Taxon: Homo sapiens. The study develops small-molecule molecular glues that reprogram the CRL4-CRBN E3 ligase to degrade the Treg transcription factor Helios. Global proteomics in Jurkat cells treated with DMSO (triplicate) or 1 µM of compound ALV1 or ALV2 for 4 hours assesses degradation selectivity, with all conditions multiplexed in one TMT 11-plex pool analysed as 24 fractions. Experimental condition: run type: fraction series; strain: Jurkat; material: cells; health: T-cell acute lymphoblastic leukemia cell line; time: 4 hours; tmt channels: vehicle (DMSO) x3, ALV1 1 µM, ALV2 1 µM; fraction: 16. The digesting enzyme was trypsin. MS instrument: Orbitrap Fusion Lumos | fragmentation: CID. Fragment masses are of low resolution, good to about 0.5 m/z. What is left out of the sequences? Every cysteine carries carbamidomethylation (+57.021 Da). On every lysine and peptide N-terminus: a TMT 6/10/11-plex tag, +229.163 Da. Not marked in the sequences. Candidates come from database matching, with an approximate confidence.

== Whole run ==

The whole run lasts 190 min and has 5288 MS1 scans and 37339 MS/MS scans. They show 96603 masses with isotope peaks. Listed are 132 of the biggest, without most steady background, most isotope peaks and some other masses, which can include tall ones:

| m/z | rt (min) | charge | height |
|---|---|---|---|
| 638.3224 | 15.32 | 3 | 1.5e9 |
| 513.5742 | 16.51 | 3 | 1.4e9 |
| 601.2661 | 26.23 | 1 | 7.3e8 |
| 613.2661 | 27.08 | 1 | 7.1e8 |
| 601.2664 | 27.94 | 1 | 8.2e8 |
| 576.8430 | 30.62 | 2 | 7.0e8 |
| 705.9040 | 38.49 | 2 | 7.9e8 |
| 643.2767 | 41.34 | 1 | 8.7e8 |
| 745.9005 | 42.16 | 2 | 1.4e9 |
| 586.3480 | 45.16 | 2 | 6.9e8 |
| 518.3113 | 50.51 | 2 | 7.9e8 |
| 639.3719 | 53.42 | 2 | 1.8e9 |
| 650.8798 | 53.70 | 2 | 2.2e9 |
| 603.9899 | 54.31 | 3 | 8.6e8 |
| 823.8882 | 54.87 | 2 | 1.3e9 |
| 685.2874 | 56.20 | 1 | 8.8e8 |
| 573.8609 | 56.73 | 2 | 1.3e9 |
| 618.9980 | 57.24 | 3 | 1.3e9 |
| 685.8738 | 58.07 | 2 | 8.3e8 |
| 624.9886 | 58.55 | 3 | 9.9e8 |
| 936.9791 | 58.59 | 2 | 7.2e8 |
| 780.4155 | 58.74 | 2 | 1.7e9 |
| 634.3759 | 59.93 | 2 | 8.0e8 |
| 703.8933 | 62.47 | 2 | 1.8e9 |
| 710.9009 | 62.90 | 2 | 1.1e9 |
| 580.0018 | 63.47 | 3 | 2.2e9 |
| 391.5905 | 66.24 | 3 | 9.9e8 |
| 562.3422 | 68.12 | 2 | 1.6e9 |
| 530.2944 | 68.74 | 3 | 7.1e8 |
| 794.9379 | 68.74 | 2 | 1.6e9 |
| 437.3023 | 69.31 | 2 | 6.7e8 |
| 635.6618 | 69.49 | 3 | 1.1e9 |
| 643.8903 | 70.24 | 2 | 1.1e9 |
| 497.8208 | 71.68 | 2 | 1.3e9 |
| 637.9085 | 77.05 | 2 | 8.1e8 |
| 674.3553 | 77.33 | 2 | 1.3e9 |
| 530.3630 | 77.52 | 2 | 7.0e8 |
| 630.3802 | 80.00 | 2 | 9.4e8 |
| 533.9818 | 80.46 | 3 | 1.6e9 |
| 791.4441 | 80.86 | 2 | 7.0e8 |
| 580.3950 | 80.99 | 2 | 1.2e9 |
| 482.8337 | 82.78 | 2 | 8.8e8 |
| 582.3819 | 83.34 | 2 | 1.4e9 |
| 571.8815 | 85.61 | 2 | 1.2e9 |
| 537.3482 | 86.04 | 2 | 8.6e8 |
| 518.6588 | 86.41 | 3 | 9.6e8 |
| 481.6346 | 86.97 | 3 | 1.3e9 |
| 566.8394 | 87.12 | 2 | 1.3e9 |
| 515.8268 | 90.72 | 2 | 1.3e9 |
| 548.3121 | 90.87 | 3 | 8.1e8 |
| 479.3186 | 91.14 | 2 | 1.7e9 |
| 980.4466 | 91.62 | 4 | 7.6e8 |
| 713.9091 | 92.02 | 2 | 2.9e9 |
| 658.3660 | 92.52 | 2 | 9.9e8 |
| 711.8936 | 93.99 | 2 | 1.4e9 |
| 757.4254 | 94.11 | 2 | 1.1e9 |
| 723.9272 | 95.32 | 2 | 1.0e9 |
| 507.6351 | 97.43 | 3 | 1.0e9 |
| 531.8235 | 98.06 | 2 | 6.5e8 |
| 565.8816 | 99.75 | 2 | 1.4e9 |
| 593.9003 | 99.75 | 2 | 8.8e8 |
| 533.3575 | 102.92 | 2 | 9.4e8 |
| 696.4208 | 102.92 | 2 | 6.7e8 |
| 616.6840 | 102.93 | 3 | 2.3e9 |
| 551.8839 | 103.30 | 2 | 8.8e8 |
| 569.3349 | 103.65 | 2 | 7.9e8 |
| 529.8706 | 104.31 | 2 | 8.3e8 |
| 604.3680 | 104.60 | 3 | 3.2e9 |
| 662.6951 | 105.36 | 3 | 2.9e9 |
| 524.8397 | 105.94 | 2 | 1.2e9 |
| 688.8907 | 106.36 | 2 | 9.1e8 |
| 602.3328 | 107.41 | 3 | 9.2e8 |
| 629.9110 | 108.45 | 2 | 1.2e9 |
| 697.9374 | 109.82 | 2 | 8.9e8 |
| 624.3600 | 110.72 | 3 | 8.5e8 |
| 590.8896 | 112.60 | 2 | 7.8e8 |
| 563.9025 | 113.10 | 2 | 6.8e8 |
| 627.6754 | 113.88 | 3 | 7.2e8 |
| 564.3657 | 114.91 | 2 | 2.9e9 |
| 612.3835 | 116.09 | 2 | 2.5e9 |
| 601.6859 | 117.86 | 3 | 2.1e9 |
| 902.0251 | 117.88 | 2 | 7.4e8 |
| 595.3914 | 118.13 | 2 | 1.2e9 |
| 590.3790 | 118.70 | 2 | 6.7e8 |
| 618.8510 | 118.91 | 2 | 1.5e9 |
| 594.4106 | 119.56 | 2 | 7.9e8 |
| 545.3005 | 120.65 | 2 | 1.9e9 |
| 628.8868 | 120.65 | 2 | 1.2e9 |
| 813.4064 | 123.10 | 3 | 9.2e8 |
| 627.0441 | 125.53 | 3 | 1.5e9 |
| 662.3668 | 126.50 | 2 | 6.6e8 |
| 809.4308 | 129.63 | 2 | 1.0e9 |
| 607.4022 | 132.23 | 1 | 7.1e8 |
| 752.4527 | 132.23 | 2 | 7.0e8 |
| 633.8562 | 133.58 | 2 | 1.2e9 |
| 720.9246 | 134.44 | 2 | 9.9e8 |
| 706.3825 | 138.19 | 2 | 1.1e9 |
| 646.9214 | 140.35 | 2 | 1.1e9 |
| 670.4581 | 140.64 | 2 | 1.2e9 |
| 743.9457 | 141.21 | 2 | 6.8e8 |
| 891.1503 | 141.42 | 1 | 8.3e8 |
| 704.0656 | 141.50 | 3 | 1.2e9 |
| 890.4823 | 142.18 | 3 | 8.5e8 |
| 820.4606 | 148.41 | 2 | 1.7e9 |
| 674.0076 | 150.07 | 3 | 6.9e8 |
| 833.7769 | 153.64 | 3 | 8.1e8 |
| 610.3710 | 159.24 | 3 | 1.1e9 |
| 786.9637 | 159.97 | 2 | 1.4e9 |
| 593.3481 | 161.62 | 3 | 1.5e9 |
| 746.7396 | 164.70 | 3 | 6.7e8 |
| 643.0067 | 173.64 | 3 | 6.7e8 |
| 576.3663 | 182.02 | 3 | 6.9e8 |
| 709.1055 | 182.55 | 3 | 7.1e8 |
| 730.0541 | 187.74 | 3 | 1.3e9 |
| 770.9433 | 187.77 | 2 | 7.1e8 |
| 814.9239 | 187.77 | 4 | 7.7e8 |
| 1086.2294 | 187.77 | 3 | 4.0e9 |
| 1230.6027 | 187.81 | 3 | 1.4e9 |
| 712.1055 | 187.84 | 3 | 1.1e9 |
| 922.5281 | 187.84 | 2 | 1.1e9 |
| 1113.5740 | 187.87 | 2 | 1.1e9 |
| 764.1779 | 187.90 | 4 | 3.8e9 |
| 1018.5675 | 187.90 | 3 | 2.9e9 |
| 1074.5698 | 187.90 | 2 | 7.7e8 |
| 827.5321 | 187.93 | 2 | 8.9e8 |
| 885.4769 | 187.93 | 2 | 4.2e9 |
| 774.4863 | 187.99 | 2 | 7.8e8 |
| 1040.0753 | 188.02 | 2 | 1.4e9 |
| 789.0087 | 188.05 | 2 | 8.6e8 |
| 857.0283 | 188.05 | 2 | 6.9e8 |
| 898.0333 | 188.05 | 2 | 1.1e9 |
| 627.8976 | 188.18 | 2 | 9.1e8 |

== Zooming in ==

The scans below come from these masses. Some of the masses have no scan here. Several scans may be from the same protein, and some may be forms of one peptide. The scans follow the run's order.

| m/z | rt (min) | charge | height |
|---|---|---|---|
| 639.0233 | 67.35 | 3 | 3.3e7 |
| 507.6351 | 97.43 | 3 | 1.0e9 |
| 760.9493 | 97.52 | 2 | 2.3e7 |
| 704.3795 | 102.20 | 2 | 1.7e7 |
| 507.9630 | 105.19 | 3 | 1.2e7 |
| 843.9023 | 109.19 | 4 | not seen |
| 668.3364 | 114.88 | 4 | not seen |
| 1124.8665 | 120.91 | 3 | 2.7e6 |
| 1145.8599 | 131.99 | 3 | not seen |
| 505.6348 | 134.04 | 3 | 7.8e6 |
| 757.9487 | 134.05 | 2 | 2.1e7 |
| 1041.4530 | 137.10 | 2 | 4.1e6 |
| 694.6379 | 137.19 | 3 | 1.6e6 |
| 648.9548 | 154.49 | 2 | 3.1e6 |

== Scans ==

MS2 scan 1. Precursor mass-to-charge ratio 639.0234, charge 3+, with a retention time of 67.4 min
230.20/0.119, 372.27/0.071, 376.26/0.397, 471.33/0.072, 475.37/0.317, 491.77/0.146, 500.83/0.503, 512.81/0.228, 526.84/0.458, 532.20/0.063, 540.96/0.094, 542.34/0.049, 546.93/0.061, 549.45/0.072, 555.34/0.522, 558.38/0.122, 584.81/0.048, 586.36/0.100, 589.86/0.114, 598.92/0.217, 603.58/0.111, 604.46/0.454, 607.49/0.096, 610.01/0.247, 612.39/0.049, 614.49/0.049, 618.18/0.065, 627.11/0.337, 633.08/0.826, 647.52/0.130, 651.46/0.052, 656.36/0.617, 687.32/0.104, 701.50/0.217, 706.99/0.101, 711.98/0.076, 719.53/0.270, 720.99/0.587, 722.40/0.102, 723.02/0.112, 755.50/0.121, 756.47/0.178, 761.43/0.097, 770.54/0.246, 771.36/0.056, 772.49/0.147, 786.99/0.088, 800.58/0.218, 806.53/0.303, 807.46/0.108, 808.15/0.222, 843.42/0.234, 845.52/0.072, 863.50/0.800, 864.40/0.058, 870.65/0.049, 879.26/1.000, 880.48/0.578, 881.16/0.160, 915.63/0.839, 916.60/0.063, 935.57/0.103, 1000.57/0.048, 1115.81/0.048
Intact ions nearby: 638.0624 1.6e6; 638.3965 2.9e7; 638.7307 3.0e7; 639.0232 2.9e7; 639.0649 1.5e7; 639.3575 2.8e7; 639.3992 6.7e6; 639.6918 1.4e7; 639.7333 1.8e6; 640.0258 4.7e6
Fragment matches: 376.26 = y1 +K; 475.37 = y2 +V; 604.46 = y3 +E; 719.53 = y4 +D; 806.53 = y5 +S; 863.50 = y6 +G; 1000.57 = y7 +H; 500.83 = y7^2+; 1115.81 = y8 +D; 558.38 = y8^2+; 687.32 = y11^2+ +SAV; 786.99 = y13^2+ +LS; 701.50 = b5; 800.58 = b6 +V; 915.63 = b7 +D; 526.84 = b8^2+ +H; 555.34 = b9^2+ +G; 656.36 = b11^2+ +SD; 720.99 = b12^2+ +E; 770.54 = b13^2+ +V; 586.36 = y3-H2O; 845.52 = y6-H2O; 549.45 = y8-H2O^2+; 612.39 = b4-H2O; 589.86 = b10-H2O^2+; 647.52 = b11-H2O^2+; 711.98 = b12-H2O^2+; 761.43 = b13-H2O^2+; 598.92 = b10^2+ or y9-H2O^2+; 633.08 = precursor-H2O^3+; 807.46 = y5 isotope; 864.40 = y6 isotope; 916.60 = b7 isotope
Sequence: LLSSAVDHGSDEVK
Match confidence: secure
Other candidates: none in contention

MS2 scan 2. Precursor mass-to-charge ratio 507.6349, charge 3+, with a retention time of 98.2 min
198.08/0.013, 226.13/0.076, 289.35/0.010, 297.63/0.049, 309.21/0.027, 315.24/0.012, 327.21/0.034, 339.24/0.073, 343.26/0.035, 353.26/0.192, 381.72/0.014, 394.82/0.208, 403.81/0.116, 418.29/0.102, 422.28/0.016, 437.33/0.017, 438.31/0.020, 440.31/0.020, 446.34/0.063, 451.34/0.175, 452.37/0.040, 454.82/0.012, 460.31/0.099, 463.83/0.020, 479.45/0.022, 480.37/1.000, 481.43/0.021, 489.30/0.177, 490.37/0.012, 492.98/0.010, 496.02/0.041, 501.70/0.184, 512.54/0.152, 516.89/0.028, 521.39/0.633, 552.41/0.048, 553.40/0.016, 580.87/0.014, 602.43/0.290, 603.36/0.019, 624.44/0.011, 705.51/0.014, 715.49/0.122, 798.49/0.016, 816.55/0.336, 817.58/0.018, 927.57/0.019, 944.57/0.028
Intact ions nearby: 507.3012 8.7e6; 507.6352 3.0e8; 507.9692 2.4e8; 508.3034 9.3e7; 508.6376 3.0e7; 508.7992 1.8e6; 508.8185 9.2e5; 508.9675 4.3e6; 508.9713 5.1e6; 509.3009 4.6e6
Fragment matches: 418.29 = y3 +GWR; 489.30 = y4 +A; 602.43 = y5 +I; 715.49 = y6 +I; 816.55 = y7 +T; 944.57 = y8 +Q; 521.39 = y9^2+ +P; 480.37 = b2 +IH; 353.26 = b4^2+ +PQ; 403.81 = b5^2+ +T; 460.31 = b6^2+ +I; 516.89 = b7^2+ +I; 552.41 = b8^2+ +A; 463.83 = y8-H2O^2+; 512.54 = y9-H2O^2+; 394.82 = b5-H2O^2+; 451.34 = b6-H2O^2+; 501.70 = precursor-H2O^3+; 481.43 = b2 isotope; 490.37 = y4 isotope; 603.36 = y5 isotope; 817.58 = y7 isotope
Sequence: IHPQTIIAGWR
Match confidence: secure
Other candidates: none in contention

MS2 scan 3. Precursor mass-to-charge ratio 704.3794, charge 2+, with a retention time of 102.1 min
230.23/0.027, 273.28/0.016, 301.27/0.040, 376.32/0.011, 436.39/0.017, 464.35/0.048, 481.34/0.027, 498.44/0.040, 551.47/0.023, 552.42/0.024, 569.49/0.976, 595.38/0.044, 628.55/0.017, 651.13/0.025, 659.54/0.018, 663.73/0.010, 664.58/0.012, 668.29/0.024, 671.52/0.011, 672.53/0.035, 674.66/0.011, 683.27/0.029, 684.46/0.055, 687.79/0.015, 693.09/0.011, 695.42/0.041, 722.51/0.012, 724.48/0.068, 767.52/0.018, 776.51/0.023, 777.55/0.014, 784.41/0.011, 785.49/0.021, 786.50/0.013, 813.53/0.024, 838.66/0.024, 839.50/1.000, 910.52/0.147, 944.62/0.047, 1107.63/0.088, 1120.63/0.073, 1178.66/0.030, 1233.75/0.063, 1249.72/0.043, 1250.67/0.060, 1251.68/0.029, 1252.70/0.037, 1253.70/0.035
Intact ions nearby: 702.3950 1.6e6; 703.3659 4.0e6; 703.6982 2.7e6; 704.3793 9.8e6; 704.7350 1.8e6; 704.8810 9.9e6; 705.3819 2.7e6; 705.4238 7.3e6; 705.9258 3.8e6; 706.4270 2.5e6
Fragment matches: 498.44 = y4; 569.49 = y5 +A; 684.46 = y6 +D; 813.53 = y7 +E; 944.62 = y8 +M; 1107.63 = y9 +Y; 301.27 = b1 +A; 464.35 = b2 +Y; 595.38 = b3 +M; 724.48 = b4 +E; 839.50 = b5 +D; 910.52 = b6 +A; 1120.63 = b8 +PL; 1233.75 = b9 +L; 481.34 = y4-NH3; 551.47 = y5-H2O; 552.42 = y5-NH3; 273.28 = a1; 436.39 = a2; 695.42 = precursor-H2O^2+
Sequence: AYMEDAPLLR
Match confidence: secure
Other candidates: none in contention

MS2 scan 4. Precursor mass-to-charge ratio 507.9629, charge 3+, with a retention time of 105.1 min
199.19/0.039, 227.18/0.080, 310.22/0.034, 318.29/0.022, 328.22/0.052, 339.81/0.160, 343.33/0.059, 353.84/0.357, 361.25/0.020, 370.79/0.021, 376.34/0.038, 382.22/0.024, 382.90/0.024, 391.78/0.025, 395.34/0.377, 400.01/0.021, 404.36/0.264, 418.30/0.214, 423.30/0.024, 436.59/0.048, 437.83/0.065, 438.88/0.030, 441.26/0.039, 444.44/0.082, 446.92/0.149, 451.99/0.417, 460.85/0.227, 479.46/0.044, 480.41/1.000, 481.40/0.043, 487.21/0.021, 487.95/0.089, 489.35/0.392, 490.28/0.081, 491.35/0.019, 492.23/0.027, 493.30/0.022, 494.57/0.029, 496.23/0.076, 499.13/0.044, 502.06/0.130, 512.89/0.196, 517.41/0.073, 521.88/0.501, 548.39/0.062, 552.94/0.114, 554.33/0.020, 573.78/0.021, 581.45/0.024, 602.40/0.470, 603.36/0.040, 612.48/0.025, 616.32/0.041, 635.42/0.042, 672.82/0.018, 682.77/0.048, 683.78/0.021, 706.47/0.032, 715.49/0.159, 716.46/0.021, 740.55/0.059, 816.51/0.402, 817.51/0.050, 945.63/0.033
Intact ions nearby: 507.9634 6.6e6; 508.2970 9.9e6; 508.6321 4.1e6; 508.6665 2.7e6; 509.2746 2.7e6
Against scan 2, the neutral mass is about 0.98 Da heavier. Shared peaks include scan 2's b2, y3, y4, y5, y6, y7 and y9^2+.
Fragment matches: 361.25 = y2 +WR; 418.30 = y3 +G; 489.35 = y4 +A; 602.40 = y5 +I; 715.49 = y6 +I; 816.51 = y7 +T; 945.63 = y8 +Q(+0.98); 521.88 = y9^2+ +P; 343.33 = b1 +I; 480.41 = b2 +H; 706.47 = b4 +PQ(+0.98); 353.84 = b4^2+; 404.36 = b5^2+ +T; 460.85 = b6^2+ +I; 517.41 = b7^2+ +I; 552.94 = b8^2+ +A; 512.89 = y9-H2O^2+; 395.34 = b5-H2O^2+; 451.99 = b6-H2O^2+; 502.06 = precursor-H2O^3+; 481.40 = b2 isotope; 490.28 = y4 isotope; 603.36 = y5 isotope; 716.46 = y6 isotope; 817.51 = y7 isotope
Sequence: IHPQ(+0.98)TIIAGWR
Match confidence: secure
Other candidates: none in contention

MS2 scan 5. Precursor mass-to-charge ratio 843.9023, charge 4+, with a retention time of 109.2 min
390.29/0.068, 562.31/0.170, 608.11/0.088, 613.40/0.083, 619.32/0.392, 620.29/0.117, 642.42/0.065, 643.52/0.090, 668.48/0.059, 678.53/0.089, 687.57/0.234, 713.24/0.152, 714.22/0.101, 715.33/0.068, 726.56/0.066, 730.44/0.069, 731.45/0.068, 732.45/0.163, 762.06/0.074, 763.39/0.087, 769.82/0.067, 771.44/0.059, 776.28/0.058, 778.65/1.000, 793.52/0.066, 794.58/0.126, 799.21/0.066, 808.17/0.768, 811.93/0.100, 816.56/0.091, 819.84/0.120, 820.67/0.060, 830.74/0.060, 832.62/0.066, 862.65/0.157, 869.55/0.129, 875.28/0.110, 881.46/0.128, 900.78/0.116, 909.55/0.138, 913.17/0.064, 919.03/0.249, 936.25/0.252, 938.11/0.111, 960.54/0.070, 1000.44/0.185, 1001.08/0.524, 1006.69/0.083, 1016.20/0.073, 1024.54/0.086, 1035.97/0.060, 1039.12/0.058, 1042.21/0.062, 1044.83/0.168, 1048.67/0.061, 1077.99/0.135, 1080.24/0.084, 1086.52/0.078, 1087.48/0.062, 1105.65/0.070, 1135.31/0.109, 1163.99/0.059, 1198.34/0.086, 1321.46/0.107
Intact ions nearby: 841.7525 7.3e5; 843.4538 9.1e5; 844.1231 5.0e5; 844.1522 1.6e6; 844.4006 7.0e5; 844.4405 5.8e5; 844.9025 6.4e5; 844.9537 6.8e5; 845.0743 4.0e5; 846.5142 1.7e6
Fragment matches: 390.29 = y4; 562.31 = y6 +GD; 619.32 = y7 +G; 732.45 = y8 +L; 960.54 = y10 +LD; 687.57 = y15^2+; 909.55 = y19^2+; 1016.20 = y21^2+ +GR; 1044.83 = y22^2+ +G; 1080.24 = y23^2+ +A; 613.40 = b4; 726.56 = b5 +L; 643.52 = b10^2+; 778.65 = b13^2+ +GGR; 862.65 = b15^2+ +PA; 936.25 = b16^2+ +M(+15.99); 1000.44 = b17^2+ +E; 1077.99 = b19^2+ +PG; 1135.31 = b20^2+ +N(+0.98); 1321.46 = b24^2+; 1086.52 = y12-H2O; 816.56 = y17-H2O^2+; 1198.34 = b22-H2O^2+; 620.29 = y7 isotope
Sequence: LQAALDDEEAGGRPAM(+15.99)EPGN(+0.98)GSLDLGGDSAGR
Match confidence: favoured
Other candidates: none in contention

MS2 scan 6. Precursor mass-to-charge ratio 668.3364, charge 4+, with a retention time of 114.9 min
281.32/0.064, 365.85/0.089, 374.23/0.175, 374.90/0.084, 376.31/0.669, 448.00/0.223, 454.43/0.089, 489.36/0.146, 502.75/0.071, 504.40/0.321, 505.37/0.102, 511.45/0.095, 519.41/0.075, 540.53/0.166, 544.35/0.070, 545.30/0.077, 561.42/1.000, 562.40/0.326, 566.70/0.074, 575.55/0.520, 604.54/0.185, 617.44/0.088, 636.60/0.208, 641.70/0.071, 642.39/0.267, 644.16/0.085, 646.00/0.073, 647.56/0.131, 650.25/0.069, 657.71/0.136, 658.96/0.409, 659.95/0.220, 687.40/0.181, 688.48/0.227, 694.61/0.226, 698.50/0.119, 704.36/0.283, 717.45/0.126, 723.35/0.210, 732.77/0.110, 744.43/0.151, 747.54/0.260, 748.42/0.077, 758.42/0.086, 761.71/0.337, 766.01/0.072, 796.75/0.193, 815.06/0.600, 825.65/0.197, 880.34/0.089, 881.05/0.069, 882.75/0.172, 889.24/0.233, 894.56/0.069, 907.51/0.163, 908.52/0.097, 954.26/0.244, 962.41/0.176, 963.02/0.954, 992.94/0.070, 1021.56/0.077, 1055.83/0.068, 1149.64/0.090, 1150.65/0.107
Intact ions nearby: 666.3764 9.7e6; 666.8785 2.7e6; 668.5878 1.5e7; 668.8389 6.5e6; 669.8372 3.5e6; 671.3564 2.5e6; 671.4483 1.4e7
Fragment matches: 376.31 = y1 +K; 504.40 = y2 +Q; 561.42 = y3 +G; 281.32 = y3^2+; 747.54 = y4 +W; 374.23 = y4^2+; 894.56 = y5 +F; 448.00 = y5^2+; 540.53 = y7^2+ +GQ; 604.54 = y8^2+ +Q; 761.71 = y10^2+ +WQ; 825.65 = y11^2+ +Q; 882.75 = y12^2+ +N; 687.40 = b4; 744.43 = b5 +G; 907.51 = b6 +Y; 1021.56 = b7 +N; 1149.64 = b8 +Q; 575.55 = b8^2+; 796.75 = b11^2+ +WQQ; 889.24 = b13^2+ +GQ; 962.41 = b14^2+ +F; 1055.83 = b15^2+ +W; 544.35 = y3-NH3; 723.35 = b10-H2O^2+; 505.37 = y2 isotope; 562.40 = y3 isotope; 748.42 = y4 isotope; 908.52 = b6 isotope
Sequence: NQSQGYNQWQQGQFWGQK
Match confidence: secure
Other candidates: none in contention

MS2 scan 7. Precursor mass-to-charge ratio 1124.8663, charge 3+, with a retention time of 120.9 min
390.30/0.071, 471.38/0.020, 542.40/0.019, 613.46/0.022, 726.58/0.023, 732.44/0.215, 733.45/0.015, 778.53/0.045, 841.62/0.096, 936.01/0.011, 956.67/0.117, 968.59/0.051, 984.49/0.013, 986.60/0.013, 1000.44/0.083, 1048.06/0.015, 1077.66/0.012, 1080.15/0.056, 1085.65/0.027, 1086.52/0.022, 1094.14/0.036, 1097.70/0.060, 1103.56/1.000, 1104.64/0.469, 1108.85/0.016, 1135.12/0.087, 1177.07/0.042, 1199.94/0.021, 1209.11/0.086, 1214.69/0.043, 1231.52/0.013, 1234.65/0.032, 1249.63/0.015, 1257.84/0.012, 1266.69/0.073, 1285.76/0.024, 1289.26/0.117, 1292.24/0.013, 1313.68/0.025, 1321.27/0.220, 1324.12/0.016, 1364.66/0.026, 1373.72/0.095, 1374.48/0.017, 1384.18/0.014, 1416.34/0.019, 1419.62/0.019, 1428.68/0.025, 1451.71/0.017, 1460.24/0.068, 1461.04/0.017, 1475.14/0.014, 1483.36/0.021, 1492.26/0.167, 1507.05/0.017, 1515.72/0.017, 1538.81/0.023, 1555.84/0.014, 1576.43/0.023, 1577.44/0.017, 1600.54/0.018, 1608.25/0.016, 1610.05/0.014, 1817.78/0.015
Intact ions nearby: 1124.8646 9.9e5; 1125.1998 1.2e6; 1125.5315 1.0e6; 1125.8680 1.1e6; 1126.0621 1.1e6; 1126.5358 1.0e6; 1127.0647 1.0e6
Fragment matches: 390.30 = y4; 732.44 = y8; 1104.64 = y12; 1373.72 = y15 +PGN(+0.98); 1080.15 = y23^2+; 1209.11 = y25^2+ +EE; 1266.69 = y26^2+ +D; 471.38 = b2 +LQ; 542.40 = b3 +A; 613.46 = b4 +A; 726.58 = b5 +L; 841.62 = b6 +D; 956.67 = b7 +D; 1085.65 = b8 +E; 1214.69 = b9 +E; 1285.76 = b10 +A; 1555.84 = b13 +GGR; 778.53 = b13^2+; 1000.44 = b17^2+; 1135.12 = b20^2+ +PGN(+0.98); 1321.27 = b24^2+; 1492.26 = b28^2+; 1538.81 = b13-NH3; 1483.36 = b28-H2O^2+; 733.45 = y8 isotope
Sequence: LQAALDDEEAGGRPAM(+15.99)EPGN(+0.98)GSLDLGGDSAGR
Match confidence: secure
Other candidates: none in contention

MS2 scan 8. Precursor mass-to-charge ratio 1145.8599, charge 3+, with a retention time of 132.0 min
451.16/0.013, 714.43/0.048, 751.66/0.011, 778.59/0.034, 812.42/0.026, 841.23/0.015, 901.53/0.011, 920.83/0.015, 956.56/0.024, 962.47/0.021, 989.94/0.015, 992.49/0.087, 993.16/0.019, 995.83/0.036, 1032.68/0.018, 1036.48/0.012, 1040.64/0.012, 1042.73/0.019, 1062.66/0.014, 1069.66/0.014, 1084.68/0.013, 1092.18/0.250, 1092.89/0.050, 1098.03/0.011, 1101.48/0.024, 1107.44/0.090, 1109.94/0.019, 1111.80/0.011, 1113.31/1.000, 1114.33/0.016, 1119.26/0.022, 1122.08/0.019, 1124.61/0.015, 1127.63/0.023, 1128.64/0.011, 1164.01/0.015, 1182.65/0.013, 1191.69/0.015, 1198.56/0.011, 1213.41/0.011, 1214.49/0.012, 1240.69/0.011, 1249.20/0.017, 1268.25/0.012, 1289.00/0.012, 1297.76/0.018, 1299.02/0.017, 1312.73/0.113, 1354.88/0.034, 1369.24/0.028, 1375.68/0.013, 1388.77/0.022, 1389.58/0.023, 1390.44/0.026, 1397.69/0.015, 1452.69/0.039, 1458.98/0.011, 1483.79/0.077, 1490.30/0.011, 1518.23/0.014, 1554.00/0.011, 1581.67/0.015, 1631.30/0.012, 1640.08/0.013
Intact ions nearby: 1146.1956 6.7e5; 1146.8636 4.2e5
Fragment matches: 812.42 = y8; 1127.63 = y11 +SLD; 1452.69 = y15; 956.56 = b7; 992.49 = b17^2+; 1312.73 = b24^2+; 1369.24 = b25^2+ +L; 714.43 = y8-H3PO4; 1354.88 = y15-H3PO4; 1388.77 = b26-H2O^2+; 1113.31 = precursor-H3PO4^3+; 1128.64 = y11 isotope
Sequence: LQAALDDEEAGGRPAMEPGNGSLDLGGDS(+79.97)AGR
Match confidence: probable
Other candidates: none in contention

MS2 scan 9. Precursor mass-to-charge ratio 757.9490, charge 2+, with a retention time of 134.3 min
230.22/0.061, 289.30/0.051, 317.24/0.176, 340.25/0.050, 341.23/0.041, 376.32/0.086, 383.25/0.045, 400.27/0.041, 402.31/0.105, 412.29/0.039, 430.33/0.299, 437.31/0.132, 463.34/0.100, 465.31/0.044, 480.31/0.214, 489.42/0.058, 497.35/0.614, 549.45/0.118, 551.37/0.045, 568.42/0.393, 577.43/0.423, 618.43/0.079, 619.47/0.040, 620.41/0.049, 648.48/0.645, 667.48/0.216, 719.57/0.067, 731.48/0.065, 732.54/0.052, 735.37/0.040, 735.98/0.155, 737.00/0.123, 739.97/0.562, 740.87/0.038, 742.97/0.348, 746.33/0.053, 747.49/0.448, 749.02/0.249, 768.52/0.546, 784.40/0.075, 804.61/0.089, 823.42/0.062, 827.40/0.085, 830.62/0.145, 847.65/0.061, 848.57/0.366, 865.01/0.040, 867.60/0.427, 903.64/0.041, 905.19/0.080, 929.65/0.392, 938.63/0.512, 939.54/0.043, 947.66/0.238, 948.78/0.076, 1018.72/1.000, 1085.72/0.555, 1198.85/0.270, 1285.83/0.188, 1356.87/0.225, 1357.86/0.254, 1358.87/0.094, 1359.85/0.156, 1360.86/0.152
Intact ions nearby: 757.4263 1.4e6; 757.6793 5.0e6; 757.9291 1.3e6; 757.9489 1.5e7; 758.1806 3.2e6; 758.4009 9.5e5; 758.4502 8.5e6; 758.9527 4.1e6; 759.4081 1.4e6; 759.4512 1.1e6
Fragment matches: 400.27 = y4; 497.35 = y5 +P; 568.42 = y6 +A; 667.48 = y7 +V; 768.52 = y8 +T; 867.60 = y9 +V; 938.63 = y10 +A; 1085.72 = y11 +F; 1198.85 = y12 +L; 317.24 = b1 +S; 430.33 = b2 +L; 577.43 = b3 +F; 648.48 = b4 +A; 747.49 = b5 +V; 848.57 = b6 +T; 947.66 = b7 +V; 1018.72 = b8 +A; 383.25 = y4-NH3; 480.31 = y5-NH3; 551.37 = y6-NH3; 412.29 = b2-H2O; 830.62 = b6-H2O; 929.65 = b7-H2O; 289.30 = a1; 402.31 = a2; 549.45 = a3; 620.41 = a4; 719.57 = a5; 749.02 = precursor-H2O^2+; 939.54 = y10 isotope; 948.78 = b7 isotope
Sequence: SLFAVTVAPPGAR
Match confidence: secure
Other candidates: none in contention

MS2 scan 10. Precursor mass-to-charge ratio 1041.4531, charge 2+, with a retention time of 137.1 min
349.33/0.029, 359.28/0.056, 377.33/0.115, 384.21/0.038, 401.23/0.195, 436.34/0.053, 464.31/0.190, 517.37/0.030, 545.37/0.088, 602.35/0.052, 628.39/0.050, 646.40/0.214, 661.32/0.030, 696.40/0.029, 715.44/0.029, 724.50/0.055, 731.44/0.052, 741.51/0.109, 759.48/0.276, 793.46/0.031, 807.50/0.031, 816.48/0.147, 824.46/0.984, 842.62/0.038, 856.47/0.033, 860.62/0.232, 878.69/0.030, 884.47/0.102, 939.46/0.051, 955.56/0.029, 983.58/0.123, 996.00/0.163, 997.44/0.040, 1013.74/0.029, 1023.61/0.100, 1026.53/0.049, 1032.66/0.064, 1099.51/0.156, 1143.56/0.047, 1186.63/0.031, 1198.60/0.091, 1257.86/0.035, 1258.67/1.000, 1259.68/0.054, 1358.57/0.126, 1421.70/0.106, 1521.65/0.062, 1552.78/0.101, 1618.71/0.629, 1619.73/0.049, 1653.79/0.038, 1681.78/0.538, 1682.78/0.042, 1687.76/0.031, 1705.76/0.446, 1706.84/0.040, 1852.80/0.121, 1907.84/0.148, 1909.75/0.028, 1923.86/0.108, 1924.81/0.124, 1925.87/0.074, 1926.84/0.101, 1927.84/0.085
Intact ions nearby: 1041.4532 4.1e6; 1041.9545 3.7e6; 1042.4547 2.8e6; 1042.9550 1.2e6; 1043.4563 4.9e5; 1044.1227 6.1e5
Fragment matches: 401.23 = y3 +PER; 661.32 = y5 +ME; 824.46 = y6 +Y; 939.46 = y7 +D; 1099.51 = y8 +C; 1198.60 = y9 +V; 1358.57 = y10 +C; 1521.65 = y11 +Y; 1618.71 = y12 +P; 1705.76 = y13 +S; 377.33 = b1 +F; 464.31 = b2 +S; 724.50 = b4 +PY; 884.47 = b5 +C; 983.58 = b6 +V; 1143.56 = b7 +C; 1258.67 = b8 +D; 1421.70 = b9 +Y; 1552.78 = b10 +M; 1681.78 = b11 +E; 1907.84 = b13 +PE; 384.21 = y3-NH3; 807.50 = y6-NH3; 1687.76 = y13-H2O; 349.33 = a1; 436.34 = a2; 696.40 = a4; 856.47 = a5; 955.56 = a6; 1653.79 = a11; 1032.66 = precursor-H2O^2+; 1259.68 = b8 isotope; 1619.73 = y12 isotope; 1682.78 = b11 isotope; 1706.84 = y13 isotope
Sequence: FSPYCVCDYMEPER
Match confidence: secure
Other candidates: none in contention

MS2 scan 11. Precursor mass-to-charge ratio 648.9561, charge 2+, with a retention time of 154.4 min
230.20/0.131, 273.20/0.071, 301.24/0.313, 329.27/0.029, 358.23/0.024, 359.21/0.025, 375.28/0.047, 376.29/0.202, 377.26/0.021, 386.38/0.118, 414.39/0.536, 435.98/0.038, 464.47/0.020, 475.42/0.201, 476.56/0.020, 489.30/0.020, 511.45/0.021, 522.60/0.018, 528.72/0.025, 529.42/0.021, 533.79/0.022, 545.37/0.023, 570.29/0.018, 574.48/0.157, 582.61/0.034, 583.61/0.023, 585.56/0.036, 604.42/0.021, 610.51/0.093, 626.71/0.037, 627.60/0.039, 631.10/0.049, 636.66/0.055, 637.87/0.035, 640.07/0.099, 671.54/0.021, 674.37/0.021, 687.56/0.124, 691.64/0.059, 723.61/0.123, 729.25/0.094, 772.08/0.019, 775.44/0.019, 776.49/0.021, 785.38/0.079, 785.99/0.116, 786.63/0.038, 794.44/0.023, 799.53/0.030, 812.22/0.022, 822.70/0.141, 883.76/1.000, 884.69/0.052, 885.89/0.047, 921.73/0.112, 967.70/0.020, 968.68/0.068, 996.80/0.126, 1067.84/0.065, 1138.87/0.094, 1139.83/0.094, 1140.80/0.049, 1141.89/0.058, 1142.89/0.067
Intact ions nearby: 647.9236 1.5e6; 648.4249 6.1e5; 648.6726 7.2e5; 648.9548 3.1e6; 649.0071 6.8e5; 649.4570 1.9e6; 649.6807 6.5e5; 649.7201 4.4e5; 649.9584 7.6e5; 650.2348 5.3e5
Fragment matches: 376.29 = y1 +K; 475.42 = y2 +V; 574.48 = y3 +V; 687.56 = y4 +L; 883.76 = y6 +PV; 996.80 = y7 +L; 301.24 = b1 +A; 414.39 = b2 +L; 511.45 = b3 +P; 610.51 = b4 +V; 723.61 = b5 +L; 822.70 = b6 +V; 921.73 = b7 +V; 273.20 = a1; 386.38 = a2; 640.07 = precursor-H2O^2+; 377.26 = y1 isotope; 476.56 = y2 isotope; 884.69 = y6 isotope
Sequence: ALPVLVVK
Match confidence: secure
Other candidates: none in contention

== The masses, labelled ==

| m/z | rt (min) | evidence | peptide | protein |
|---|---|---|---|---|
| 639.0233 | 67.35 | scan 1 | LLSSAVDHGSDEVK | CCT2 |
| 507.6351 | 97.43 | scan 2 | IHPQTIIAGWR | CCT2 |
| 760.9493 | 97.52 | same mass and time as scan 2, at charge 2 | IHPQTIIAGWR | CCT2 |
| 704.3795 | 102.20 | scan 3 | AYMEDAPLLR | TSC2 |
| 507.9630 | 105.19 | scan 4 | IHPQ(+0.98)TIIAGWR | CCT2 |
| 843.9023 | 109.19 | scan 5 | LQAALDDEEAGGRPAM(+15.99)EPGN(+0.98)GSLDLGGDSAGR (uncertain) | HNRNPU, if the peptide is right |
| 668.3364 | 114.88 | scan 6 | NQSQGYNQWQQGQFWGQK | HNRNPU |
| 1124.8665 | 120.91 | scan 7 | LQAALDDEEAGGRPAM(+15.99)EPGN(+0.98)GSLDLGGDSAGR | HNRNPU |
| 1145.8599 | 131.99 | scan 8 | LQAALDDEEAGGRPAMEPGNGSLDLGGDS(+79.97)AGR | HNRNPU |
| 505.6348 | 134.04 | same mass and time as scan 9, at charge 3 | SLFAVTVAPPGAR | HNRNPU |
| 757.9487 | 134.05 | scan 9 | SLFAVTVAPPGAR | HNRNPU |
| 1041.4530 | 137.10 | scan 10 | FSPYCVCDYMEPER | TSC2 |
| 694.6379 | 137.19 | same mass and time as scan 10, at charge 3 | FSPYCVCDYMEPER | TSC2 |
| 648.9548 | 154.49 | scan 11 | ALPVLVVK | TSC2 |

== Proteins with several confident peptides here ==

- Scans 1, 2 and 4: 2 peptides of T-complex protein 1 subunit beta (CCT2, P78371). These scans cover residues 121-131 and 141-154 of its 535 residues.
- Scans 3, 10 and 11: 3 peptides of Tuberin (TSC2, P49815). These scans cover residues 284-293, 640-653 and 822-829 of its 1807 residues.
- Scans 6, 7, 8 and 9: 3 peptides of Heterogeneous nuclear ribonucleoprotein U (HNRNPU, Q00839). These scans cover residues 38-69, 192-204 and 797-814 of its 825 residues. Scan 5 may belong here too.